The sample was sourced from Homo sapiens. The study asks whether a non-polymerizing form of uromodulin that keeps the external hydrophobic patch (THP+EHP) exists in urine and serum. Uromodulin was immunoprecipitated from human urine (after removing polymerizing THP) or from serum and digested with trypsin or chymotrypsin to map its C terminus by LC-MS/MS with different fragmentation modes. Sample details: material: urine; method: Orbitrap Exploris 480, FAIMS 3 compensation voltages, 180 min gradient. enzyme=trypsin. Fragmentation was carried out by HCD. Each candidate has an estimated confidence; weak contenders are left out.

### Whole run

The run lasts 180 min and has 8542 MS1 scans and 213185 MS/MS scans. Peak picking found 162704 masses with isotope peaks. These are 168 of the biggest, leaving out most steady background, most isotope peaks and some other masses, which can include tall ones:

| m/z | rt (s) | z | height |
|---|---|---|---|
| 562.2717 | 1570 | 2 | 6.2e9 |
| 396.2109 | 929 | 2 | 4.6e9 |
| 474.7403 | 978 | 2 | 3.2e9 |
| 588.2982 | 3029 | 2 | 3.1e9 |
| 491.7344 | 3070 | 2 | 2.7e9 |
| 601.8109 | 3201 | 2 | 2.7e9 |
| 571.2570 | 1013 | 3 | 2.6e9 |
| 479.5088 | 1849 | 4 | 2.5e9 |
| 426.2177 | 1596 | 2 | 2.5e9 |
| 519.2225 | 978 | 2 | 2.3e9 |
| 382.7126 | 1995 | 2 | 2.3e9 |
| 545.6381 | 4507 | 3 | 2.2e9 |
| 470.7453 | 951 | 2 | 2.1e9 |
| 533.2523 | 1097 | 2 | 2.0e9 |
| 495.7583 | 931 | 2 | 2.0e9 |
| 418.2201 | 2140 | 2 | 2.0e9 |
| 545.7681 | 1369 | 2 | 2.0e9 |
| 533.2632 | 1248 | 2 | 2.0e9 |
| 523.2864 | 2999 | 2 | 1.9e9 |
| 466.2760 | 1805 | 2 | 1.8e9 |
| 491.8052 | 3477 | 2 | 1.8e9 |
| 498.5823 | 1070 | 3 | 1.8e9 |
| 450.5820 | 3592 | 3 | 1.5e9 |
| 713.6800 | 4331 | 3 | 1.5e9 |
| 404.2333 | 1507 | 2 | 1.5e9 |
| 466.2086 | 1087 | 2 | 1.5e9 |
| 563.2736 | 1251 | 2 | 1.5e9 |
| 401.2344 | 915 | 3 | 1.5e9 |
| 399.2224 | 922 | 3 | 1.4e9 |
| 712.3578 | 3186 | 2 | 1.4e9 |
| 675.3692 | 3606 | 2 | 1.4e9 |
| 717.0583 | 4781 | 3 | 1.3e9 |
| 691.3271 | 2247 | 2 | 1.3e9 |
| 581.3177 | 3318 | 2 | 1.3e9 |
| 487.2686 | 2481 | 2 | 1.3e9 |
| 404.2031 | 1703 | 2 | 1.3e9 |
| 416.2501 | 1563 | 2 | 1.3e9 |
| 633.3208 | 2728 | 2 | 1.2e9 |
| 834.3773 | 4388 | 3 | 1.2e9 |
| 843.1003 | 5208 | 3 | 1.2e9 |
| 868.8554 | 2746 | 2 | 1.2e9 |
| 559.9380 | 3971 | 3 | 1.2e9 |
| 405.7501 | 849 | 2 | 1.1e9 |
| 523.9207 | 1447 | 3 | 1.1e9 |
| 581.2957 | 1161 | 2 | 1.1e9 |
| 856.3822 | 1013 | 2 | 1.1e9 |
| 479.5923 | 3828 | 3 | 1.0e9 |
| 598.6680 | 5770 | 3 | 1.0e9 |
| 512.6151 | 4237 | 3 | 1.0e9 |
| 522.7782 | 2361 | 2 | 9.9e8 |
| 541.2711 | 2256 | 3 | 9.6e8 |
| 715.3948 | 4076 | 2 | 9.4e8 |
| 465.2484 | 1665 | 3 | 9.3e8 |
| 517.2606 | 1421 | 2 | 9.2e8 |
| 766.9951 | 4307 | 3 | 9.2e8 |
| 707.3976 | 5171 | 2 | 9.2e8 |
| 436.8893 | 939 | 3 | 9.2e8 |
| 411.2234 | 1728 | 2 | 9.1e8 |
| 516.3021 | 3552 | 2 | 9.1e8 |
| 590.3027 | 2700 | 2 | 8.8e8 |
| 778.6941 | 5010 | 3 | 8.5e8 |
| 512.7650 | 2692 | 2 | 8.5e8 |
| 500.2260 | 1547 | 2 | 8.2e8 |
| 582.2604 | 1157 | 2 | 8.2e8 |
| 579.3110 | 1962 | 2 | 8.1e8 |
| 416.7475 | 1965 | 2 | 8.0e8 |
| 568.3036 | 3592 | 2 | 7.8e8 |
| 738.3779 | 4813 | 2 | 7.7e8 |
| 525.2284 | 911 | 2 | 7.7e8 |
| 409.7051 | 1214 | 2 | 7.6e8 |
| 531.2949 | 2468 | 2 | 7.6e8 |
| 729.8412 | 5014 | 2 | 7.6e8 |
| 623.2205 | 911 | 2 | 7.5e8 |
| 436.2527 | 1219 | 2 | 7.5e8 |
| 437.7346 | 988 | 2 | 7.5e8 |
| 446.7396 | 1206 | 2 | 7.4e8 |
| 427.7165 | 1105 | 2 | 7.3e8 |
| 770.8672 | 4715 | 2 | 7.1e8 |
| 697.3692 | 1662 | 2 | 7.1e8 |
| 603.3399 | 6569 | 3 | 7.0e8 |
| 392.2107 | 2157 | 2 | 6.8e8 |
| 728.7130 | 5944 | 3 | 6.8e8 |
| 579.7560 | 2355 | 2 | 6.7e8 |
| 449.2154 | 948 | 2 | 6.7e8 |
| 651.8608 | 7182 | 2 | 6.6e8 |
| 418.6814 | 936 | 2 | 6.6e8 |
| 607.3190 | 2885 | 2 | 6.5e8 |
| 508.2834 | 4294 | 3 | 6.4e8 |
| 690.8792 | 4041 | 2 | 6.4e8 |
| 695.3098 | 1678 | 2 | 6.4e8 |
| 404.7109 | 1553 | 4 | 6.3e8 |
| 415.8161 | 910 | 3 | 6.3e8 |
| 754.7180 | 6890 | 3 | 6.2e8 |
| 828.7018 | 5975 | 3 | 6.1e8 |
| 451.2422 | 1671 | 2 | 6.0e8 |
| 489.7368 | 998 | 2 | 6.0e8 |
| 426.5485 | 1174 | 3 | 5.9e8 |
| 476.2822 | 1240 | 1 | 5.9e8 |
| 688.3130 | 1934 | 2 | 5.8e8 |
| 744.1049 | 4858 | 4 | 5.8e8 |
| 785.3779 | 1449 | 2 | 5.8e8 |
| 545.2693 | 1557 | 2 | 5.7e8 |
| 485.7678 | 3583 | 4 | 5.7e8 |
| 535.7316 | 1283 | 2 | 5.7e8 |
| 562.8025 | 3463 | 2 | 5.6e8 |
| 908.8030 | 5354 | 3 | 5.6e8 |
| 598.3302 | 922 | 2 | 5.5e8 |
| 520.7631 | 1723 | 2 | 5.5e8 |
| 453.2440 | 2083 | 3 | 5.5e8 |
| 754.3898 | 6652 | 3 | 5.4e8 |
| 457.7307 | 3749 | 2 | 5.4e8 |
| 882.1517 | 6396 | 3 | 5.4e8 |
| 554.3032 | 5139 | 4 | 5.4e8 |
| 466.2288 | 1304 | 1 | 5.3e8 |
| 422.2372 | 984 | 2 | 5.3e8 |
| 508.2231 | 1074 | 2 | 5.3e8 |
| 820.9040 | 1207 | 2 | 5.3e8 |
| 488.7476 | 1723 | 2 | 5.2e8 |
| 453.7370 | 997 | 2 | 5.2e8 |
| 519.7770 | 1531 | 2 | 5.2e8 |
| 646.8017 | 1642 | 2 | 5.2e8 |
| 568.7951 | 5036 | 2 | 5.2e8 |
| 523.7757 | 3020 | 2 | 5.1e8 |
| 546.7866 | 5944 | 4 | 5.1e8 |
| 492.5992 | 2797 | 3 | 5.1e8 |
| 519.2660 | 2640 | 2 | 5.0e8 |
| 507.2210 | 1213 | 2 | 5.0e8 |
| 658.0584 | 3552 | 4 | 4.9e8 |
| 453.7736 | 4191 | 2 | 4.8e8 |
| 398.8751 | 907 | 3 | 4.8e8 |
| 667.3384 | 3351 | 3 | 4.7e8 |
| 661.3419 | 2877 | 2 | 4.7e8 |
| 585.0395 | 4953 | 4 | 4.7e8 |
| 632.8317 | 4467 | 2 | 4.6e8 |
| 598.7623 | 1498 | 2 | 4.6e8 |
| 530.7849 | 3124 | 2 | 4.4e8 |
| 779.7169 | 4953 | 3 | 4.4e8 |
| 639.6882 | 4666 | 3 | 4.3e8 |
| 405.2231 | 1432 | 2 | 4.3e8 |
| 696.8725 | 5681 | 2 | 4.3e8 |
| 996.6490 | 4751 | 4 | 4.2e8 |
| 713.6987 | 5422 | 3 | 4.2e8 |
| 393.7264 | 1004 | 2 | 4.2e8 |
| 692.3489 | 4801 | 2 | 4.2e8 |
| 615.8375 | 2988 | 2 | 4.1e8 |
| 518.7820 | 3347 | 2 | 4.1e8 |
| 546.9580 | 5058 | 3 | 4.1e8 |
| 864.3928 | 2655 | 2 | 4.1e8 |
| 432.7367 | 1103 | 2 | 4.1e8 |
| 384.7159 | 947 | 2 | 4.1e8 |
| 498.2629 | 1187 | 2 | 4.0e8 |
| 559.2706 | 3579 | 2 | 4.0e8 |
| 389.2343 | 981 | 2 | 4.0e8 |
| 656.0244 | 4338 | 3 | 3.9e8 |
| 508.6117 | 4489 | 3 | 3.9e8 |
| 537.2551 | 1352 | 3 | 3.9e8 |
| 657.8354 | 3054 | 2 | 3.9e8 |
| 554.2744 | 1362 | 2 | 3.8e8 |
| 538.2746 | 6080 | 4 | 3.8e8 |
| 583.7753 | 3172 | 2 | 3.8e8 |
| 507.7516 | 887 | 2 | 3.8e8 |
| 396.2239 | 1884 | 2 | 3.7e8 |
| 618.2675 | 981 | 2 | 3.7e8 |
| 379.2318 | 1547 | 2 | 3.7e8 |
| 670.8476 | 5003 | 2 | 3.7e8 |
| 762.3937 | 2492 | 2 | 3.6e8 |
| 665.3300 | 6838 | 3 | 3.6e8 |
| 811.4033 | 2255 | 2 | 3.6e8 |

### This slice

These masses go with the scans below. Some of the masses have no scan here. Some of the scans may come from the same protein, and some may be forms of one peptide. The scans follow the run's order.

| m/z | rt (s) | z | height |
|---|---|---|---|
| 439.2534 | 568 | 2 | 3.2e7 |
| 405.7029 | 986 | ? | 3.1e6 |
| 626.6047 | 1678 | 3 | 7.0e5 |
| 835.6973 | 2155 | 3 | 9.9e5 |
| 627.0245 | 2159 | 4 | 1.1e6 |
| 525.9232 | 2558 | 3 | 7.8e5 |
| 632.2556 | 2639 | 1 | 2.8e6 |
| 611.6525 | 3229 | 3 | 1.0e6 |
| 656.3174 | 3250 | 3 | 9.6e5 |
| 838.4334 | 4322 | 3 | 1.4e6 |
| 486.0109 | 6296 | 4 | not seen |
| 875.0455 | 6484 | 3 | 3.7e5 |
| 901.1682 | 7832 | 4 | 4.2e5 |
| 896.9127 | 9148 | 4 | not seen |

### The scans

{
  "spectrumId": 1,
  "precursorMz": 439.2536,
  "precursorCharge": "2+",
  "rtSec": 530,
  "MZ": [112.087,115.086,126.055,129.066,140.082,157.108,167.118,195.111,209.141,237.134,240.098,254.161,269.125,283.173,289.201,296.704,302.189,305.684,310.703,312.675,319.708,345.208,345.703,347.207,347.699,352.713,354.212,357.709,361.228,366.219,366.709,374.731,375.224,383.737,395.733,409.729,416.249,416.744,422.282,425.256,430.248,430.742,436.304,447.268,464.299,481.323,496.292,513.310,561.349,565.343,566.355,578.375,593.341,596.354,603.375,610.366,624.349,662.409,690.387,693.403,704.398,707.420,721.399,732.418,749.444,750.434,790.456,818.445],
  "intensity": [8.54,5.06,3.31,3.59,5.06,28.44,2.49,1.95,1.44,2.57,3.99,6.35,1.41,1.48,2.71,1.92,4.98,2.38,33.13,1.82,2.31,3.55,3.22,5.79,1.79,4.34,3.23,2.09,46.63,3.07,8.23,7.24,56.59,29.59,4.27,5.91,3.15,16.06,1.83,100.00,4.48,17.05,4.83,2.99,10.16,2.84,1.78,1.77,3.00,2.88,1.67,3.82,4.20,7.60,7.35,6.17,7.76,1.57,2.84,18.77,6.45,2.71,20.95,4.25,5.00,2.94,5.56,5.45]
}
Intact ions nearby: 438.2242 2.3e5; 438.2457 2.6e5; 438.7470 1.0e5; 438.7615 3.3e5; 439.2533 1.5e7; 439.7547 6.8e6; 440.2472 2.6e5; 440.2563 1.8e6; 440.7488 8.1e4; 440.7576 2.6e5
Possible identities: no reliable match

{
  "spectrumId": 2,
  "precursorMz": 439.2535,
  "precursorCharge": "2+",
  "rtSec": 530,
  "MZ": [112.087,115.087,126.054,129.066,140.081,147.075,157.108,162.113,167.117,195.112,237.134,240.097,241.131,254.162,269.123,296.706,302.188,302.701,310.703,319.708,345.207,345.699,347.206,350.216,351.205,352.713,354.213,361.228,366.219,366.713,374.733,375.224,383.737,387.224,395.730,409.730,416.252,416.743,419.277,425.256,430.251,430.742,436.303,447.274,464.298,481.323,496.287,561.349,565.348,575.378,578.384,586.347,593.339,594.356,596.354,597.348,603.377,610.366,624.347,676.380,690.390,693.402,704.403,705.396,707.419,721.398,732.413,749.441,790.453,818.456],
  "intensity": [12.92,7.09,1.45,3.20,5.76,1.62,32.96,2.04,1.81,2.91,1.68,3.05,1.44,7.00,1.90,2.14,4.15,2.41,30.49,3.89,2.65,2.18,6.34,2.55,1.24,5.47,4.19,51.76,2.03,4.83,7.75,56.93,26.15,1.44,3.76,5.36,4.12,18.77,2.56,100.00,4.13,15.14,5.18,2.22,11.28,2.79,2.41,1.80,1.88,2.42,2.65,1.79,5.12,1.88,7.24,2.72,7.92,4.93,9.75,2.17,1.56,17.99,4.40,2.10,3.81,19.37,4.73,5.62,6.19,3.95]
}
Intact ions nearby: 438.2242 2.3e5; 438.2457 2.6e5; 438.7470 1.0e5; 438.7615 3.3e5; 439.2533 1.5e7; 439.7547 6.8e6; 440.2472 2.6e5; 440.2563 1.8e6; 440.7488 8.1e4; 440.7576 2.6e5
Possible identities: none found

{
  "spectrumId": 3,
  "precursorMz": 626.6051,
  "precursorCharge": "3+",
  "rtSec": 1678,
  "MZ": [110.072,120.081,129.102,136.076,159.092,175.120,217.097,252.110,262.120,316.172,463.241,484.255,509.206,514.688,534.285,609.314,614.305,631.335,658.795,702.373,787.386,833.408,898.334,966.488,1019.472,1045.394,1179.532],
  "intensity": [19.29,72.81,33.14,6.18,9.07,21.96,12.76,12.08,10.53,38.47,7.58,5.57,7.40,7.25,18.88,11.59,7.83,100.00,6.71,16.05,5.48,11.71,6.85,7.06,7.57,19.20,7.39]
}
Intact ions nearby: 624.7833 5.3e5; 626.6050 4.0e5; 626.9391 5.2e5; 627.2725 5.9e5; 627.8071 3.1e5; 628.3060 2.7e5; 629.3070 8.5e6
Possible identities:
1. FNWNHC(cam)GEMAPAC(cam)KR	almost certain
Annotation: 110.072 Imm-H, 120.081 Imm-F, 159.092 Imm-W, 175.120 y1+, 252.110 internal NH, 262.120 b2+, 316.172 y5++, 463.241 y3+, 514.688 b8-NH3++, 534.285 y4+, 614.305 y5-NH3+, 631.335 y5+, 658.795 y11++, 702.373 y6+, 833.408 y7+, 898.334 b7-H2O+, 1019.472 y9+, 1045.394 b8+

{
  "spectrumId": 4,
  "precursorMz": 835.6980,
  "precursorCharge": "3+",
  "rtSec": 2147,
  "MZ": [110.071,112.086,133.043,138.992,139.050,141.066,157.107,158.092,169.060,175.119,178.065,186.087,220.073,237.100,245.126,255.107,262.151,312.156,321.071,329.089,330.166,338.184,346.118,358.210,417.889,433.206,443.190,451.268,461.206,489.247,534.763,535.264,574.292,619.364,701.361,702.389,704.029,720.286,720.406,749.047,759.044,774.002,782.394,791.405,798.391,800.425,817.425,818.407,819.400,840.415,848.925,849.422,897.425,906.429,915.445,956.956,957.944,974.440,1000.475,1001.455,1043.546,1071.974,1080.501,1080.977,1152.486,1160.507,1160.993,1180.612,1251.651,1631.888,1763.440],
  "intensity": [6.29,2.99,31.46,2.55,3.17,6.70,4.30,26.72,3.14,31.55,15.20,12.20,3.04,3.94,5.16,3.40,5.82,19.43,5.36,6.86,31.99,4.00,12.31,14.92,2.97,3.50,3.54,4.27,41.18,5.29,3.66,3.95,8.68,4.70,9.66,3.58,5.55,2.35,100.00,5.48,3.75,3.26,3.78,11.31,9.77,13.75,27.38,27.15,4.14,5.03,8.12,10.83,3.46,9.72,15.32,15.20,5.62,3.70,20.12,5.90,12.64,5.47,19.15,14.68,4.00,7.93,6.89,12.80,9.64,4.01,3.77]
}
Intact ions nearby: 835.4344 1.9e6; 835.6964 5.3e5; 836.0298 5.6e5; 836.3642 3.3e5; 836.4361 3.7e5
Possible identities:
1. NAC(cam)C(cam)STN(deam)TSQEAHKDVSYLYR	highly likely
Annotation: 110.071 Imm-H, 112.086 Imm-R-NH3, 133.043 Imm-C(cam), 157.107 y1-H2O+, 158.092 a2+, 169.060 b2-NH3+, 175.119 y1+, 186.087 b2+, 329.089 b3-NH3+, 338.184 y2+, 346.118 b3+, 451.268 y3+, 701.361 y5+, 774.002 y19+++, 798.391 y13++, 800.425 y6+, 840.415 y14-NH3++, 848.925 y14++, 849.422 y14++ isotope, 897.425 y15-H2O++, 906.429 y15++, 915.445 y7+, 956.956 y16++, 1000.475 y17++, 1043.546 y8+, 1071.974 y18-NH3++, 1080.501 y18++, 1160.507 y19++, 1180.612 y9+, 1251.651 y10+

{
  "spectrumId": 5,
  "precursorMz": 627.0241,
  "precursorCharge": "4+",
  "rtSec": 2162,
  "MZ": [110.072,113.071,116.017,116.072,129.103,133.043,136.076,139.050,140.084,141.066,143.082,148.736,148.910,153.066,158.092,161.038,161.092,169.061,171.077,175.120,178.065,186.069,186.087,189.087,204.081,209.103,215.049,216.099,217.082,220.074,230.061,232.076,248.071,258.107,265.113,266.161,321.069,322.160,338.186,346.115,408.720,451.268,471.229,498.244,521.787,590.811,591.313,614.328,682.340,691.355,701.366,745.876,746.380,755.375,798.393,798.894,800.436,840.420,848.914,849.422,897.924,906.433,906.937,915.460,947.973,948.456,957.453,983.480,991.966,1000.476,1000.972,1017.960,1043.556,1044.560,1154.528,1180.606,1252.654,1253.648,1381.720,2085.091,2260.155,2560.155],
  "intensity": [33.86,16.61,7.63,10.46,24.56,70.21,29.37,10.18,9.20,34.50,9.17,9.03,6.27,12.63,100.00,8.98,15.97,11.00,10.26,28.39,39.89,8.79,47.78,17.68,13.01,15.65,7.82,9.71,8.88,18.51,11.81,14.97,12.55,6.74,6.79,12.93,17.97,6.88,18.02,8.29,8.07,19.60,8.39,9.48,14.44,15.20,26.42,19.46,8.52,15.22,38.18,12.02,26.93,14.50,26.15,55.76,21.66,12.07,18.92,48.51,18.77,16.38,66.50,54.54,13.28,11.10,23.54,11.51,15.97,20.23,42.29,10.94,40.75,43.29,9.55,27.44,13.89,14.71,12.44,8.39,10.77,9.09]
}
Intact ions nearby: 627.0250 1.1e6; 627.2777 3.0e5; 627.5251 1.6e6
The same neutral mass as scan 4, at another charge and at about the same time. A modification may sit on another residue here, which would move the fragments between the two sites. Recurring here: that scan's y3+, y5+, y6+, y7+, y8+, y9+, y15++ and y17++.
Possible identities:
1. NAC(cam)C(cam)STNTSQ(deam)EAHKDVSYLYR	more likely than not
2. NAC(cam)C(cam)STN(deam)TSQEAHKDVSYLYR	less likely
These differ only in where the modification sits.
Annotation (top candidate): 110.072 Imm-H, 133.043 Imm-C(cam), 136.076 Imm-Y, 158.092 a2+, 161.092 internal ST-CO, 169.061 b2-NH3+, 171.077 internal ST-H2O, 175.120 y1+, 186.087 b2+, 189.087 internal ST, 204.081 internal AC(cam)-CO, 209.103 internal AH, 216.099 internal TN, 217.082 internal SQ(deam), 220.074 internal C(cam)S-CO, 230.061 internal C(cam)S-H2O, 232.076 internal AC(cam), 248.071 internal C(cam)S, 266.161 internal HK, 321.069 internal C(cam)C(cam), 338.186 y2+, 346.115 b3+, 451.268 y3+, 590.811 y9++, 614.328 y4+, 682.340 y11-NH3++, 701.366 y5+, 755.375 y12++, 798.894 y13++, 800.436 y6+, 840.420 y14-H2O++, 849.422 y14++, 897.924 y15-NH3++, 906.433 y15++, 915.460 y7+, 948.456 y16-NH3++, 991.966 y17-NH3++, 1000.476 y17++, 1000.972 y17++ isotope, 1043.556 y8+, 1044.560 y8+ isotope, 1180.606 y9+

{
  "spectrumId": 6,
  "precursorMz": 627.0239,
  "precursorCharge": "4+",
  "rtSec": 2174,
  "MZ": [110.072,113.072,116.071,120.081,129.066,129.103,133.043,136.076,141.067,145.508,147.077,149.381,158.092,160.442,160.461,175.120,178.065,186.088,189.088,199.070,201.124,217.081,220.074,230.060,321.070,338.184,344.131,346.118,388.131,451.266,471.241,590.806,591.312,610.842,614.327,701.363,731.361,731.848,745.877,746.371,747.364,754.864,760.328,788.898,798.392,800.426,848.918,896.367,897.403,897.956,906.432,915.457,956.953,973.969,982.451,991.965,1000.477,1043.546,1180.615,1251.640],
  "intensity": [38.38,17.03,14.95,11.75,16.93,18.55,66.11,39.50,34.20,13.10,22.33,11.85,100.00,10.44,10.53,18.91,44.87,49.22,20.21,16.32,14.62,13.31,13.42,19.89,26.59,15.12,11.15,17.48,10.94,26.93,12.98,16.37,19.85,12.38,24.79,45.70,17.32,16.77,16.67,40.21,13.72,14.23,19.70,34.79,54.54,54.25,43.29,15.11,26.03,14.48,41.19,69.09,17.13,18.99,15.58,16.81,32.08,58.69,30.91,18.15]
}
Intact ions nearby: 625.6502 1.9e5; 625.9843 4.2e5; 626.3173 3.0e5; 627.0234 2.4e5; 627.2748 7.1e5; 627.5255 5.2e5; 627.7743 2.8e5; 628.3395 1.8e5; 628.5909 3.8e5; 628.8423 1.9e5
The same neutral mass as scan 4, at another charge and at about the same time. Shared peaks include scan 4's y8+, y9+, y10+, y13++, y14++, y15++, y16++ and y17++.
Possible identities:
1. NAC(cam)C(cam)STN(deam)TSQEAHKDVSYLYR	almost certain
Annotation: 110.072 Imm-H, 133.043 Imm-C(cam), 136.076 Imm-Y, 158.092 a2+, 175.120 y1+, 186.088 b2+, 189.088 internal ST, 199.070 internal TN(deam)-H2O, 217.081 internal TN(deam), 321.070 internal C(cam)C(cam), 338.184 y2+, 346.118 b3+, 451.266 y3+, 590.806 y9++, 591.312 y9++ isotope, 614.327 y4+, 701.363 y5+, 745.877 y12-H2O++, 746.371 y12-NH3++, 754.864 y12++, 798.392 y13++, 800.426 y6+, 848.918 y14++, 906.432 y15++, 915.457 y7+, 956.953 y16++, 991.965 y17-NH3++, 1000.477 y17++, 1043.546 y8+, 1180.615 y9+, 1251.640 y10+

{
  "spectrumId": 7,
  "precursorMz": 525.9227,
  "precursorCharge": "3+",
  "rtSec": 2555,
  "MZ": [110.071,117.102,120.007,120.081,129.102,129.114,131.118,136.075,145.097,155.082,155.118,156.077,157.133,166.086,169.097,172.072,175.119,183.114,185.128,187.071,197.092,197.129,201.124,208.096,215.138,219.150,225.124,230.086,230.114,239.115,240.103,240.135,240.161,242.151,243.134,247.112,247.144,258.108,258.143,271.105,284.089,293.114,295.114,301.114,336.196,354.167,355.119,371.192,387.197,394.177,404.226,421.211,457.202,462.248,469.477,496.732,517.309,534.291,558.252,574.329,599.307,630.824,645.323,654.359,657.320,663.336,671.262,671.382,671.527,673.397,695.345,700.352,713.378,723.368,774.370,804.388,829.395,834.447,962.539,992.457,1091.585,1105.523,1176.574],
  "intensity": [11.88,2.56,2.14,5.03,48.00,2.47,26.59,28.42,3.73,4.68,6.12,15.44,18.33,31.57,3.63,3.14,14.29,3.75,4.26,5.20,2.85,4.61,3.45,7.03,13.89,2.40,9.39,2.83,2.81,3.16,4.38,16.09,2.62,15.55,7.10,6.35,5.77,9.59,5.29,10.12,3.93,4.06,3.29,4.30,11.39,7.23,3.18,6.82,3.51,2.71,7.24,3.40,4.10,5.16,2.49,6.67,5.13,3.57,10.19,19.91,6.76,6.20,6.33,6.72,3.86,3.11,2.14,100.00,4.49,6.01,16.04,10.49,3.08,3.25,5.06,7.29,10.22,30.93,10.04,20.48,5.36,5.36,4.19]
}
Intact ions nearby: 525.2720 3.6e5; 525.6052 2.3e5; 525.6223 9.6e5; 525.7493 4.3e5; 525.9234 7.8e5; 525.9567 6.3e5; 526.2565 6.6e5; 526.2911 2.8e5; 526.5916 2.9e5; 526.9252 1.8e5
Possible identities:
1. VNGEAIYETHTWR	almost certain
Annotation: 110.071 Imm-H, 129.114 Imm-R, 136.075 Imm-Y, 175.119 y1+, 197.092 b2-NH3+, 462.248 y3+, 496.732 y7++, 599.307 y4+, 700.352 y5+, 829.395 y6+, 992.457 y7+, 1176.574 y9+
Apparently also in the isolation window: LQELEKYPGIQTR, charge 3, m/z 525.62; its peaks: 242.151 b2+, 371.192 b3+, 404.226 y3+, 517.309 y4+, 574.329 y5+, 671.382 y6+, 834.447 y7+, 962.539 y8+, 1091.585 y9+

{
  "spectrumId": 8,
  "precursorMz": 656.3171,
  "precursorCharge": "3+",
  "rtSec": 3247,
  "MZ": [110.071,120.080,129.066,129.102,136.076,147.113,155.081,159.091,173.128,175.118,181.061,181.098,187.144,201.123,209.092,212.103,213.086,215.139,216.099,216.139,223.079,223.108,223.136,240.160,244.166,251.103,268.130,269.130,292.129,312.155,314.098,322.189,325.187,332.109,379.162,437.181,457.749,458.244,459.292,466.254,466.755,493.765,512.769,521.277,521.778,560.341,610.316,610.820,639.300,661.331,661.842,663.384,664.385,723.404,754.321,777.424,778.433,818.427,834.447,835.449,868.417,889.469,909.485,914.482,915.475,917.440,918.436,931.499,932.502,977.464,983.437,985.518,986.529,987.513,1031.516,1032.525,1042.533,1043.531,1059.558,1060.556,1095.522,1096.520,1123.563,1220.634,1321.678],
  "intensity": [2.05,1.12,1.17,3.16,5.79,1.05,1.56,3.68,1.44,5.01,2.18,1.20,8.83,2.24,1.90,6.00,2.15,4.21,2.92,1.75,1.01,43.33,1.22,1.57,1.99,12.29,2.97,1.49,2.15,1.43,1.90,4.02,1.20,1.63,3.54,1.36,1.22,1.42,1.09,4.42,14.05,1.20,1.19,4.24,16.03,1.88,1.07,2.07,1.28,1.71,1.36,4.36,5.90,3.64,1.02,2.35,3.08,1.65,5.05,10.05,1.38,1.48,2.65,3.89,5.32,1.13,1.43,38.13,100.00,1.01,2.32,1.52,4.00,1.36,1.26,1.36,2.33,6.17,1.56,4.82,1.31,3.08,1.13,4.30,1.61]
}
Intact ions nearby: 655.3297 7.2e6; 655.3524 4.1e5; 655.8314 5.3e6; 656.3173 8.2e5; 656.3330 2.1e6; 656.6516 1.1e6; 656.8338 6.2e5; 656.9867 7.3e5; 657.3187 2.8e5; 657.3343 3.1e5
Possible identities:
1. SQN(deam)DTVTPDVWYTSKPK	highly likely
Annotation: 129.102 y1-H2O+, 136.076 Imm-Y, 147.113 y1+, 159.091 Imm-W, 216.099 b2+, 244.166 y2+, 314.098 b3-NH3+, 459.292 y4+, 560.341 y5+, 610.820 y10++, 723.404 y6+, 909.485 y7+, 1220.634 y10+, 1321.678 y11+

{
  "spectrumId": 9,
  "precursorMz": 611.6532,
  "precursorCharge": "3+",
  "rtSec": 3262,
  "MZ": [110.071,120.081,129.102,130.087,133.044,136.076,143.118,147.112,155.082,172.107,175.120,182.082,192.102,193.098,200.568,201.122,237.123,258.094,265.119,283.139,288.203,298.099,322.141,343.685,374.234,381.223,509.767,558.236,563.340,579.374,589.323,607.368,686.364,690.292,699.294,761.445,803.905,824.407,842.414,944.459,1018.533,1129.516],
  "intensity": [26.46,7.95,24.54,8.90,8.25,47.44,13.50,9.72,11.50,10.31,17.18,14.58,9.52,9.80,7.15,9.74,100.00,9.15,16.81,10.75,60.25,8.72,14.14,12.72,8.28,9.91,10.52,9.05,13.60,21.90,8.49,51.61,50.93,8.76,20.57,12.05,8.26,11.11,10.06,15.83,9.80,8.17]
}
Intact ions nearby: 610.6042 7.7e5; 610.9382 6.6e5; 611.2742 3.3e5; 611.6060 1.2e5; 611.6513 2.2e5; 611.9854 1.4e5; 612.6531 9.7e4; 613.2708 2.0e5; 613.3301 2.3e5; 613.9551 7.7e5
Possible identities:
1. HRVTLPGQEEPWDIR	almost certain
Annotation: 110.071 Imm-H, 175.120 y1+, 283.139 internal PGQ, 288.203 y2+, 343.685 y5++, 381.223 b7++, 509.767 b9++, 579.374 a5+, 607.368 b5+, 686.364 y5+, 761.445 b7+, 944.459 y7+, 1018.533 b9+, 1129.516 y9+

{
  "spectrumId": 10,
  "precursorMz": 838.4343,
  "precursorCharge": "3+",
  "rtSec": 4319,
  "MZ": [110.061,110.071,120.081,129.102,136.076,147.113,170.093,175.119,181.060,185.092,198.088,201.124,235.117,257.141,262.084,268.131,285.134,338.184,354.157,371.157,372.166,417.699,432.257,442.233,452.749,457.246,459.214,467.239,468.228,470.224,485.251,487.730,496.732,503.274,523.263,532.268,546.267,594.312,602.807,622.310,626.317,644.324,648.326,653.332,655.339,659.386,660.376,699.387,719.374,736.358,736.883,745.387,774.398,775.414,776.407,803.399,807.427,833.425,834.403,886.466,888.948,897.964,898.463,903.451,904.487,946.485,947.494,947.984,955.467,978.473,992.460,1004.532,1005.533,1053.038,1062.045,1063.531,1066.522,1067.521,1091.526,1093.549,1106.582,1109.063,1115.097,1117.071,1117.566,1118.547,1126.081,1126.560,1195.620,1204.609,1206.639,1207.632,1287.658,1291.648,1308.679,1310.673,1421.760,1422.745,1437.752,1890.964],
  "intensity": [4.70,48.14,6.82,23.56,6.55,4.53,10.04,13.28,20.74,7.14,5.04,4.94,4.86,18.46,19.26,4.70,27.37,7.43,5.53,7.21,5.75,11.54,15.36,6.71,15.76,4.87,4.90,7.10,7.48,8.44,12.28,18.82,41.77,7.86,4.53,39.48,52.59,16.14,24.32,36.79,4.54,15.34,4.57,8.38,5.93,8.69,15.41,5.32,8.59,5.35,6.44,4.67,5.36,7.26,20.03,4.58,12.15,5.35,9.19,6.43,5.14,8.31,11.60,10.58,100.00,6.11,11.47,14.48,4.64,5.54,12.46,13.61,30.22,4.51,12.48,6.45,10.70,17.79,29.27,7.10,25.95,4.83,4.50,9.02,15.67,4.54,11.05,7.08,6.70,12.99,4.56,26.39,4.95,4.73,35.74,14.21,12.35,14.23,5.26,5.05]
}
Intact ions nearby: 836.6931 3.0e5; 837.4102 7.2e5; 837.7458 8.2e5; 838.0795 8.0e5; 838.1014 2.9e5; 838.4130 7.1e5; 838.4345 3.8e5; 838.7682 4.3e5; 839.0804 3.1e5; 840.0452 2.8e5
Possible identities:
1. HFSIHPDTGVITTTTPFLDREK with an M+1 precursor	highly likely
Annotation: 110.071 Imm-H, 120.081 Imm-F, 129.102 y1-H2O+, 147.113 y1+, 201.124 internal SI, 235.117 internal HP, 257.141 a2+, 285.134 b2+, 338.184 internal SIH, 354.157 b3-H2O+, 371.157 internal PDTG, 372.166 b3+, 417.699 b7++, 432.257 y3+, 452.749 y7++, 459.214 b8-H2O++, 467.239 b4-H2O+, 468.228 b8++, 470.224 internal PDTGV, 485.251 b4+, 487.730 b9-H2O++, 496.732 b9++, 503.274 y8++, 546.267 b10++, 594.312 a5+, 602.807 b11++, 622.310 b5+, 644.324 b12-H2O++, 653.332 b12++, 660.376 y5+, 807.427 y6+, 886.466 y7-H2O+, 888.948 y16-NH3++, 904.487 y7+, 992.460 b9+, 1005.533 y8+, 1063.531 a10+, 1091.526 b10+, 1106.582 y9+, 1204.609 b11+, 1207.632 y10+, 1287.658 b12-H2O+, 1291.648 y11-NH3+, 1308.679 y11+, 1421.760 y12+, 1890.964 y17+

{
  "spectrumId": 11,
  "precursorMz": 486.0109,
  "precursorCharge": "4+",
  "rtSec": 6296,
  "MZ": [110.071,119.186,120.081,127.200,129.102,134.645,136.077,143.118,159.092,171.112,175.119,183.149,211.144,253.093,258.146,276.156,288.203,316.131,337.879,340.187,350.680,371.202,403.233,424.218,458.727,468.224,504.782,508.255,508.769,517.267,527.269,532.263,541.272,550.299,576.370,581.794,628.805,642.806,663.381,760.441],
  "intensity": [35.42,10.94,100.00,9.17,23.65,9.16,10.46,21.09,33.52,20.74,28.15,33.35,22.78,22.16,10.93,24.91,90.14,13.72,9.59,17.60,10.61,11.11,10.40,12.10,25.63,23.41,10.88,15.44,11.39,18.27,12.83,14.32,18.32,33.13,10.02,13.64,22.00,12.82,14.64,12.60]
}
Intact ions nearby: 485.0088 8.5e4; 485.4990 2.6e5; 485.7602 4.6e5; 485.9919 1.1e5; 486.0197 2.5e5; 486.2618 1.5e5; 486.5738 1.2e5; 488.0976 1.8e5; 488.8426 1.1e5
Possible identities:
1. VPGASHIHFSFPLFDIR with an M+1 precursor	highly likely
Annotation: 110.071 Imm-H, 120.081 Imm-F, 175.119 y1+, 183.149 internal PL-CO, 211.144 internal PL, 288.203 y2+, 403.233 y3+, 508.255 b10-H2O++, 517.267 b10++, 550.299 y4+, 581.794 b11-H2O++, 663.381 y5+, 760.441 y6+

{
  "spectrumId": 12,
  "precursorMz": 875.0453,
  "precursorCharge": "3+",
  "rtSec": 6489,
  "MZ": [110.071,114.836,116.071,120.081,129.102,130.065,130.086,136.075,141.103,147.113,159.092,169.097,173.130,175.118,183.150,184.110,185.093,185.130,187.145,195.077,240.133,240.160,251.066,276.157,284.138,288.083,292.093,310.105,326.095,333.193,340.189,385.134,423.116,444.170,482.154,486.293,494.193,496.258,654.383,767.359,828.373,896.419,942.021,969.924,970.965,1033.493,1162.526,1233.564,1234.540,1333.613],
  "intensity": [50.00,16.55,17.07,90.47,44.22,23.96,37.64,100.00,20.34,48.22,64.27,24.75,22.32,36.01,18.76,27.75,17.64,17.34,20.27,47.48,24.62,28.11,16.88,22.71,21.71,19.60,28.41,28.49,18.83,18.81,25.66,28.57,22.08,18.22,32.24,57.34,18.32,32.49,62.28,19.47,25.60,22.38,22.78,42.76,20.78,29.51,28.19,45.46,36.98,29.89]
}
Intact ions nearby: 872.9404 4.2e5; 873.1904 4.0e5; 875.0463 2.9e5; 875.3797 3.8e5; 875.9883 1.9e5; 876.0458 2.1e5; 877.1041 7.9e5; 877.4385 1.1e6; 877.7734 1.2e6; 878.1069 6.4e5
Possible identities:
1. NPDGDVSPWC(cam)YVAEHEDGVYWK	highly likely
Annotation: 110.071 Imm-H, 129.102 y1-H2O+, 130.086 y1-NH3+, 136.075 Imm-Y, 147.113 y1+, 159.092 Imm-W, 184.110 a2+, 185.093 internal SP, 195.077 b2-NH3+, 288.083 internal DGD, 310.105 b3-NH3+, 333.193 y2+, 385.134 internal PDGD, 444.170 internal PWC(cam), 482.154 b5-NH3+, 496.258 y3+, 767.359 y6+, 828.373 y13++, 896.419 y7+, 969.924 y15++, 1033.493 y8+, 1162.526 y9+, 1233.564 y10+

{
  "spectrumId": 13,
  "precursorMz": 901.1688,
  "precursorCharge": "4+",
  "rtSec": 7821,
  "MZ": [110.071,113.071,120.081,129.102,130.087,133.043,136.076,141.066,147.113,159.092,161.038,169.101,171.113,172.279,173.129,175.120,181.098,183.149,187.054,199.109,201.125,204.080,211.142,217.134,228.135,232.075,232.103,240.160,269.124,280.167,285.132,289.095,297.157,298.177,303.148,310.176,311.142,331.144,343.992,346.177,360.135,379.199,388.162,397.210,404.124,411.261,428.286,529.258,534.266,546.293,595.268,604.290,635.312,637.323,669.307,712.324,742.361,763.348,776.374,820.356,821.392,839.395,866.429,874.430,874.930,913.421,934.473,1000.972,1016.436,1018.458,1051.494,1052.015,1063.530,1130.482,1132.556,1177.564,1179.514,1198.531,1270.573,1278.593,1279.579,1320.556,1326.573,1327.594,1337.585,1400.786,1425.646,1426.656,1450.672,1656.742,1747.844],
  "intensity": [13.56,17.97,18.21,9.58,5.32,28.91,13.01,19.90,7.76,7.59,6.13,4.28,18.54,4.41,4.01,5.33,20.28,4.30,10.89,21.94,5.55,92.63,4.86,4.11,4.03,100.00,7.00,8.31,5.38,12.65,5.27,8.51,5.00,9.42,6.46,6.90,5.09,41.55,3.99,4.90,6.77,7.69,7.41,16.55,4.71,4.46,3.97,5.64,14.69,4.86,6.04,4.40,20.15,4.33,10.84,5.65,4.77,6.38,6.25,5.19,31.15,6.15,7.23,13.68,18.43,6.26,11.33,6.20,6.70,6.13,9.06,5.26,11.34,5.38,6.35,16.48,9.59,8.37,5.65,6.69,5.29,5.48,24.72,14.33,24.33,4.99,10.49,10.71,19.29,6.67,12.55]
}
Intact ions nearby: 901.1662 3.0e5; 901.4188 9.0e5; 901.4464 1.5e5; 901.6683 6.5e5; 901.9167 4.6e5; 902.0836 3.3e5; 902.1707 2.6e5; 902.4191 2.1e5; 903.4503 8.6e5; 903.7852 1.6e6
Possible identities:
1. C(cam)AVGAAC(cam)QPFHFYFPTPTVLC(cam)NEIWTHSYK	almost certain
Annotation: 110.071 Imm-H, 120.081 Imm-F, 129.102 y1-H2O+, 130.087 y1-NH3+, 133.043 a1+, 136.076 Imm-Y, 147.113 y1+, 159.092 Imm-W, 171.113 internal AV, 173.129 internal TV-CO, 199.109 y3++, 201.125 internal TV, 204.080 a2+, 228.135 internal AVG, 232.075 b2+, 280.167 internal PTV-H2O, 285.132 internal FH, 289.095 internal C(cam)Q, 298.177 internal PTV, 303.148 a3+, 310.176 y2+, 331.144 b3+, 346.177 internal FPT, 360.135 internal AC(cam)Q, 379.199 y3-H2O+, 388.162 b4+, 397.210 y3+, 404.124 internal C(cam)NE, 411.261 internal PTVL, 529.258 internal PFHF, 534.266 y4+, 595.268 internal FHFY, 635.312 y5+, 669.307 y10++, 820.356 b14-NH3++, 821.392 y6+, 874.430 y14++, 874.930 y14++ isotope, 934.473 y7+, 1018.458 b18-NH3++, 1063.530 y8+, 1177.564 y9+, 1320.556 y10-NH3+, 1337.585 y10+, 1450.672 y11+, 1747.844 y14+

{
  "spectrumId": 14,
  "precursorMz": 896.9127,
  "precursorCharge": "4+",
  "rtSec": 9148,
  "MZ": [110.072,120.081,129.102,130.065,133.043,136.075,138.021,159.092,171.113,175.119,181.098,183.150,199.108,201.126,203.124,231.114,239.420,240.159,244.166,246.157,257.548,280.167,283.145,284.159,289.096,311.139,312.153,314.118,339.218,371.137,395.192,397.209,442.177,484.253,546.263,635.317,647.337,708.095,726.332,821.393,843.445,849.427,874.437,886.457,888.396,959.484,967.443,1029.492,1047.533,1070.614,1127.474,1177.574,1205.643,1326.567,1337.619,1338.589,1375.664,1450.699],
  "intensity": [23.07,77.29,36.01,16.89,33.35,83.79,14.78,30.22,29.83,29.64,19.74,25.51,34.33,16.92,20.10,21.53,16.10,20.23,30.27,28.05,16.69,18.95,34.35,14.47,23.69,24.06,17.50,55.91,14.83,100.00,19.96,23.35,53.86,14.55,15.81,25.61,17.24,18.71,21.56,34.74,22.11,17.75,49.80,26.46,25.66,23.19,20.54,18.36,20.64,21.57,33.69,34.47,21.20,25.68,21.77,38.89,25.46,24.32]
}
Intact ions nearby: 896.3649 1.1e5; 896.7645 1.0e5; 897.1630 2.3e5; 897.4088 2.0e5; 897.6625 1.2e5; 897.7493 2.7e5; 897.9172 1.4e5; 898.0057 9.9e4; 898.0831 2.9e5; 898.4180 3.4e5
Possible identities:
1. C(pyrocam)AVGAAC(cam)QPFHFYFPTPTVLC(cam)NEIWTHSYK	about even
Annotation: 110.072 Imm-H, 120.081 Imm-F, 129.102 y1-H2O+, 133.043 Imm-C(cam), 136.075 Imm-Y, 159.092 Imm-W, 171.113 internal AV, 199.108 y3++, 201.126 internal TV, 283.145 internal FY-CO, 289.096 internal C(cam)Q, 311.139 internal FY, 314.118 b3+, 371.137 b4+, 397.209 y3+, 442.177 b5+, 635.317 y5+, 821.393 y6+, 874.437 y14++, 1177.574 y9+, 1337.619 y10+, 1450.699 y11+

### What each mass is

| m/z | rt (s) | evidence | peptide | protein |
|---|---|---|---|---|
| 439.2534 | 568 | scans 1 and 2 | not assigned | - |
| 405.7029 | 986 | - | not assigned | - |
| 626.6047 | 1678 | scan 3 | FNWNHC(cam)GEMAPAC(cam)KR | FOLR1 |
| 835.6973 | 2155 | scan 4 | NAC(cam)C(cam)STN(deam)TSQEAHKDVSYLYR | FOLR1 |
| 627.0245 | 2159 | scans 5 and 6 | NAC(cam)C(cam)STN(deam)TSQEAHKDVSYLYR | FOLR1 |
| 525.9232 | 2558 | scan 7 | VNGEAIYETHTWR | FUCA2 |
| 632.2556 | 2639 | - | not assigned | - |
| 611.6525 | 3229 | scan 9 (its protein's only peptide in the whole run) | HRVTLPGQEEPWDIR | URM1 (rests on one peptide) |
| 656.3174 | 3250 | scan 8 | SQN(deam)DTVTPDVWYTSKPK | FUCA2 |
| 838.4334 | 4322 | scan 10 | HFSIHPDTGVITTTTPFLDREK with an M+1 precursor | DSC1, a contaminant |
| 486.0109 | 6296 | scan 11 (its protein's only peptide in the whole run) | VPGASHIHFSFPLFDIR with an M+1 precursor | KREMEN1 (rests on one peptide) |
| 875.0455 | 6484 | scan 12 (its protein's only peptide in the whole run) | NPDGDVSPWC(cam)YVAEHEDGVYWK | KREMEN1 (rests on one peptide) |
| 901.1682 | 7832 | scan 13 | C(cam)AVGAAC(cam)QPFHFYFPTPTVLC(cam)NEIWTHSYK | FOLR1 |
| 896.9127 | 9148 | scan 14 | C(pyrocam)AVGAAC(cam)QPFHFYFPTPTVLC(cam)NEIWTHSYK (only a guess) | FOLR1, if the peptide is right |

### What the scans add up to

- Scans 3, 4, 6 and 13: 3 peptides of Folate receptor alpha (FOLR1, P15328). These scans cover residues 63-98 and 169-198 of its 257 residues. Scans 5 and 14 may belong here too.
- Scans 7 and 8: 2 peptides of Plasma alpha-L-fucosidase (FUCA2, Q9BTY2). These scans cover residues 362-391 of its 467 residues.
- Scans 11 and 12: 2 peptides of Kremen protein 1 (KREMEN1, Q96MU8). These scans cover residues 86-107 and 246-262 of its 473 residues.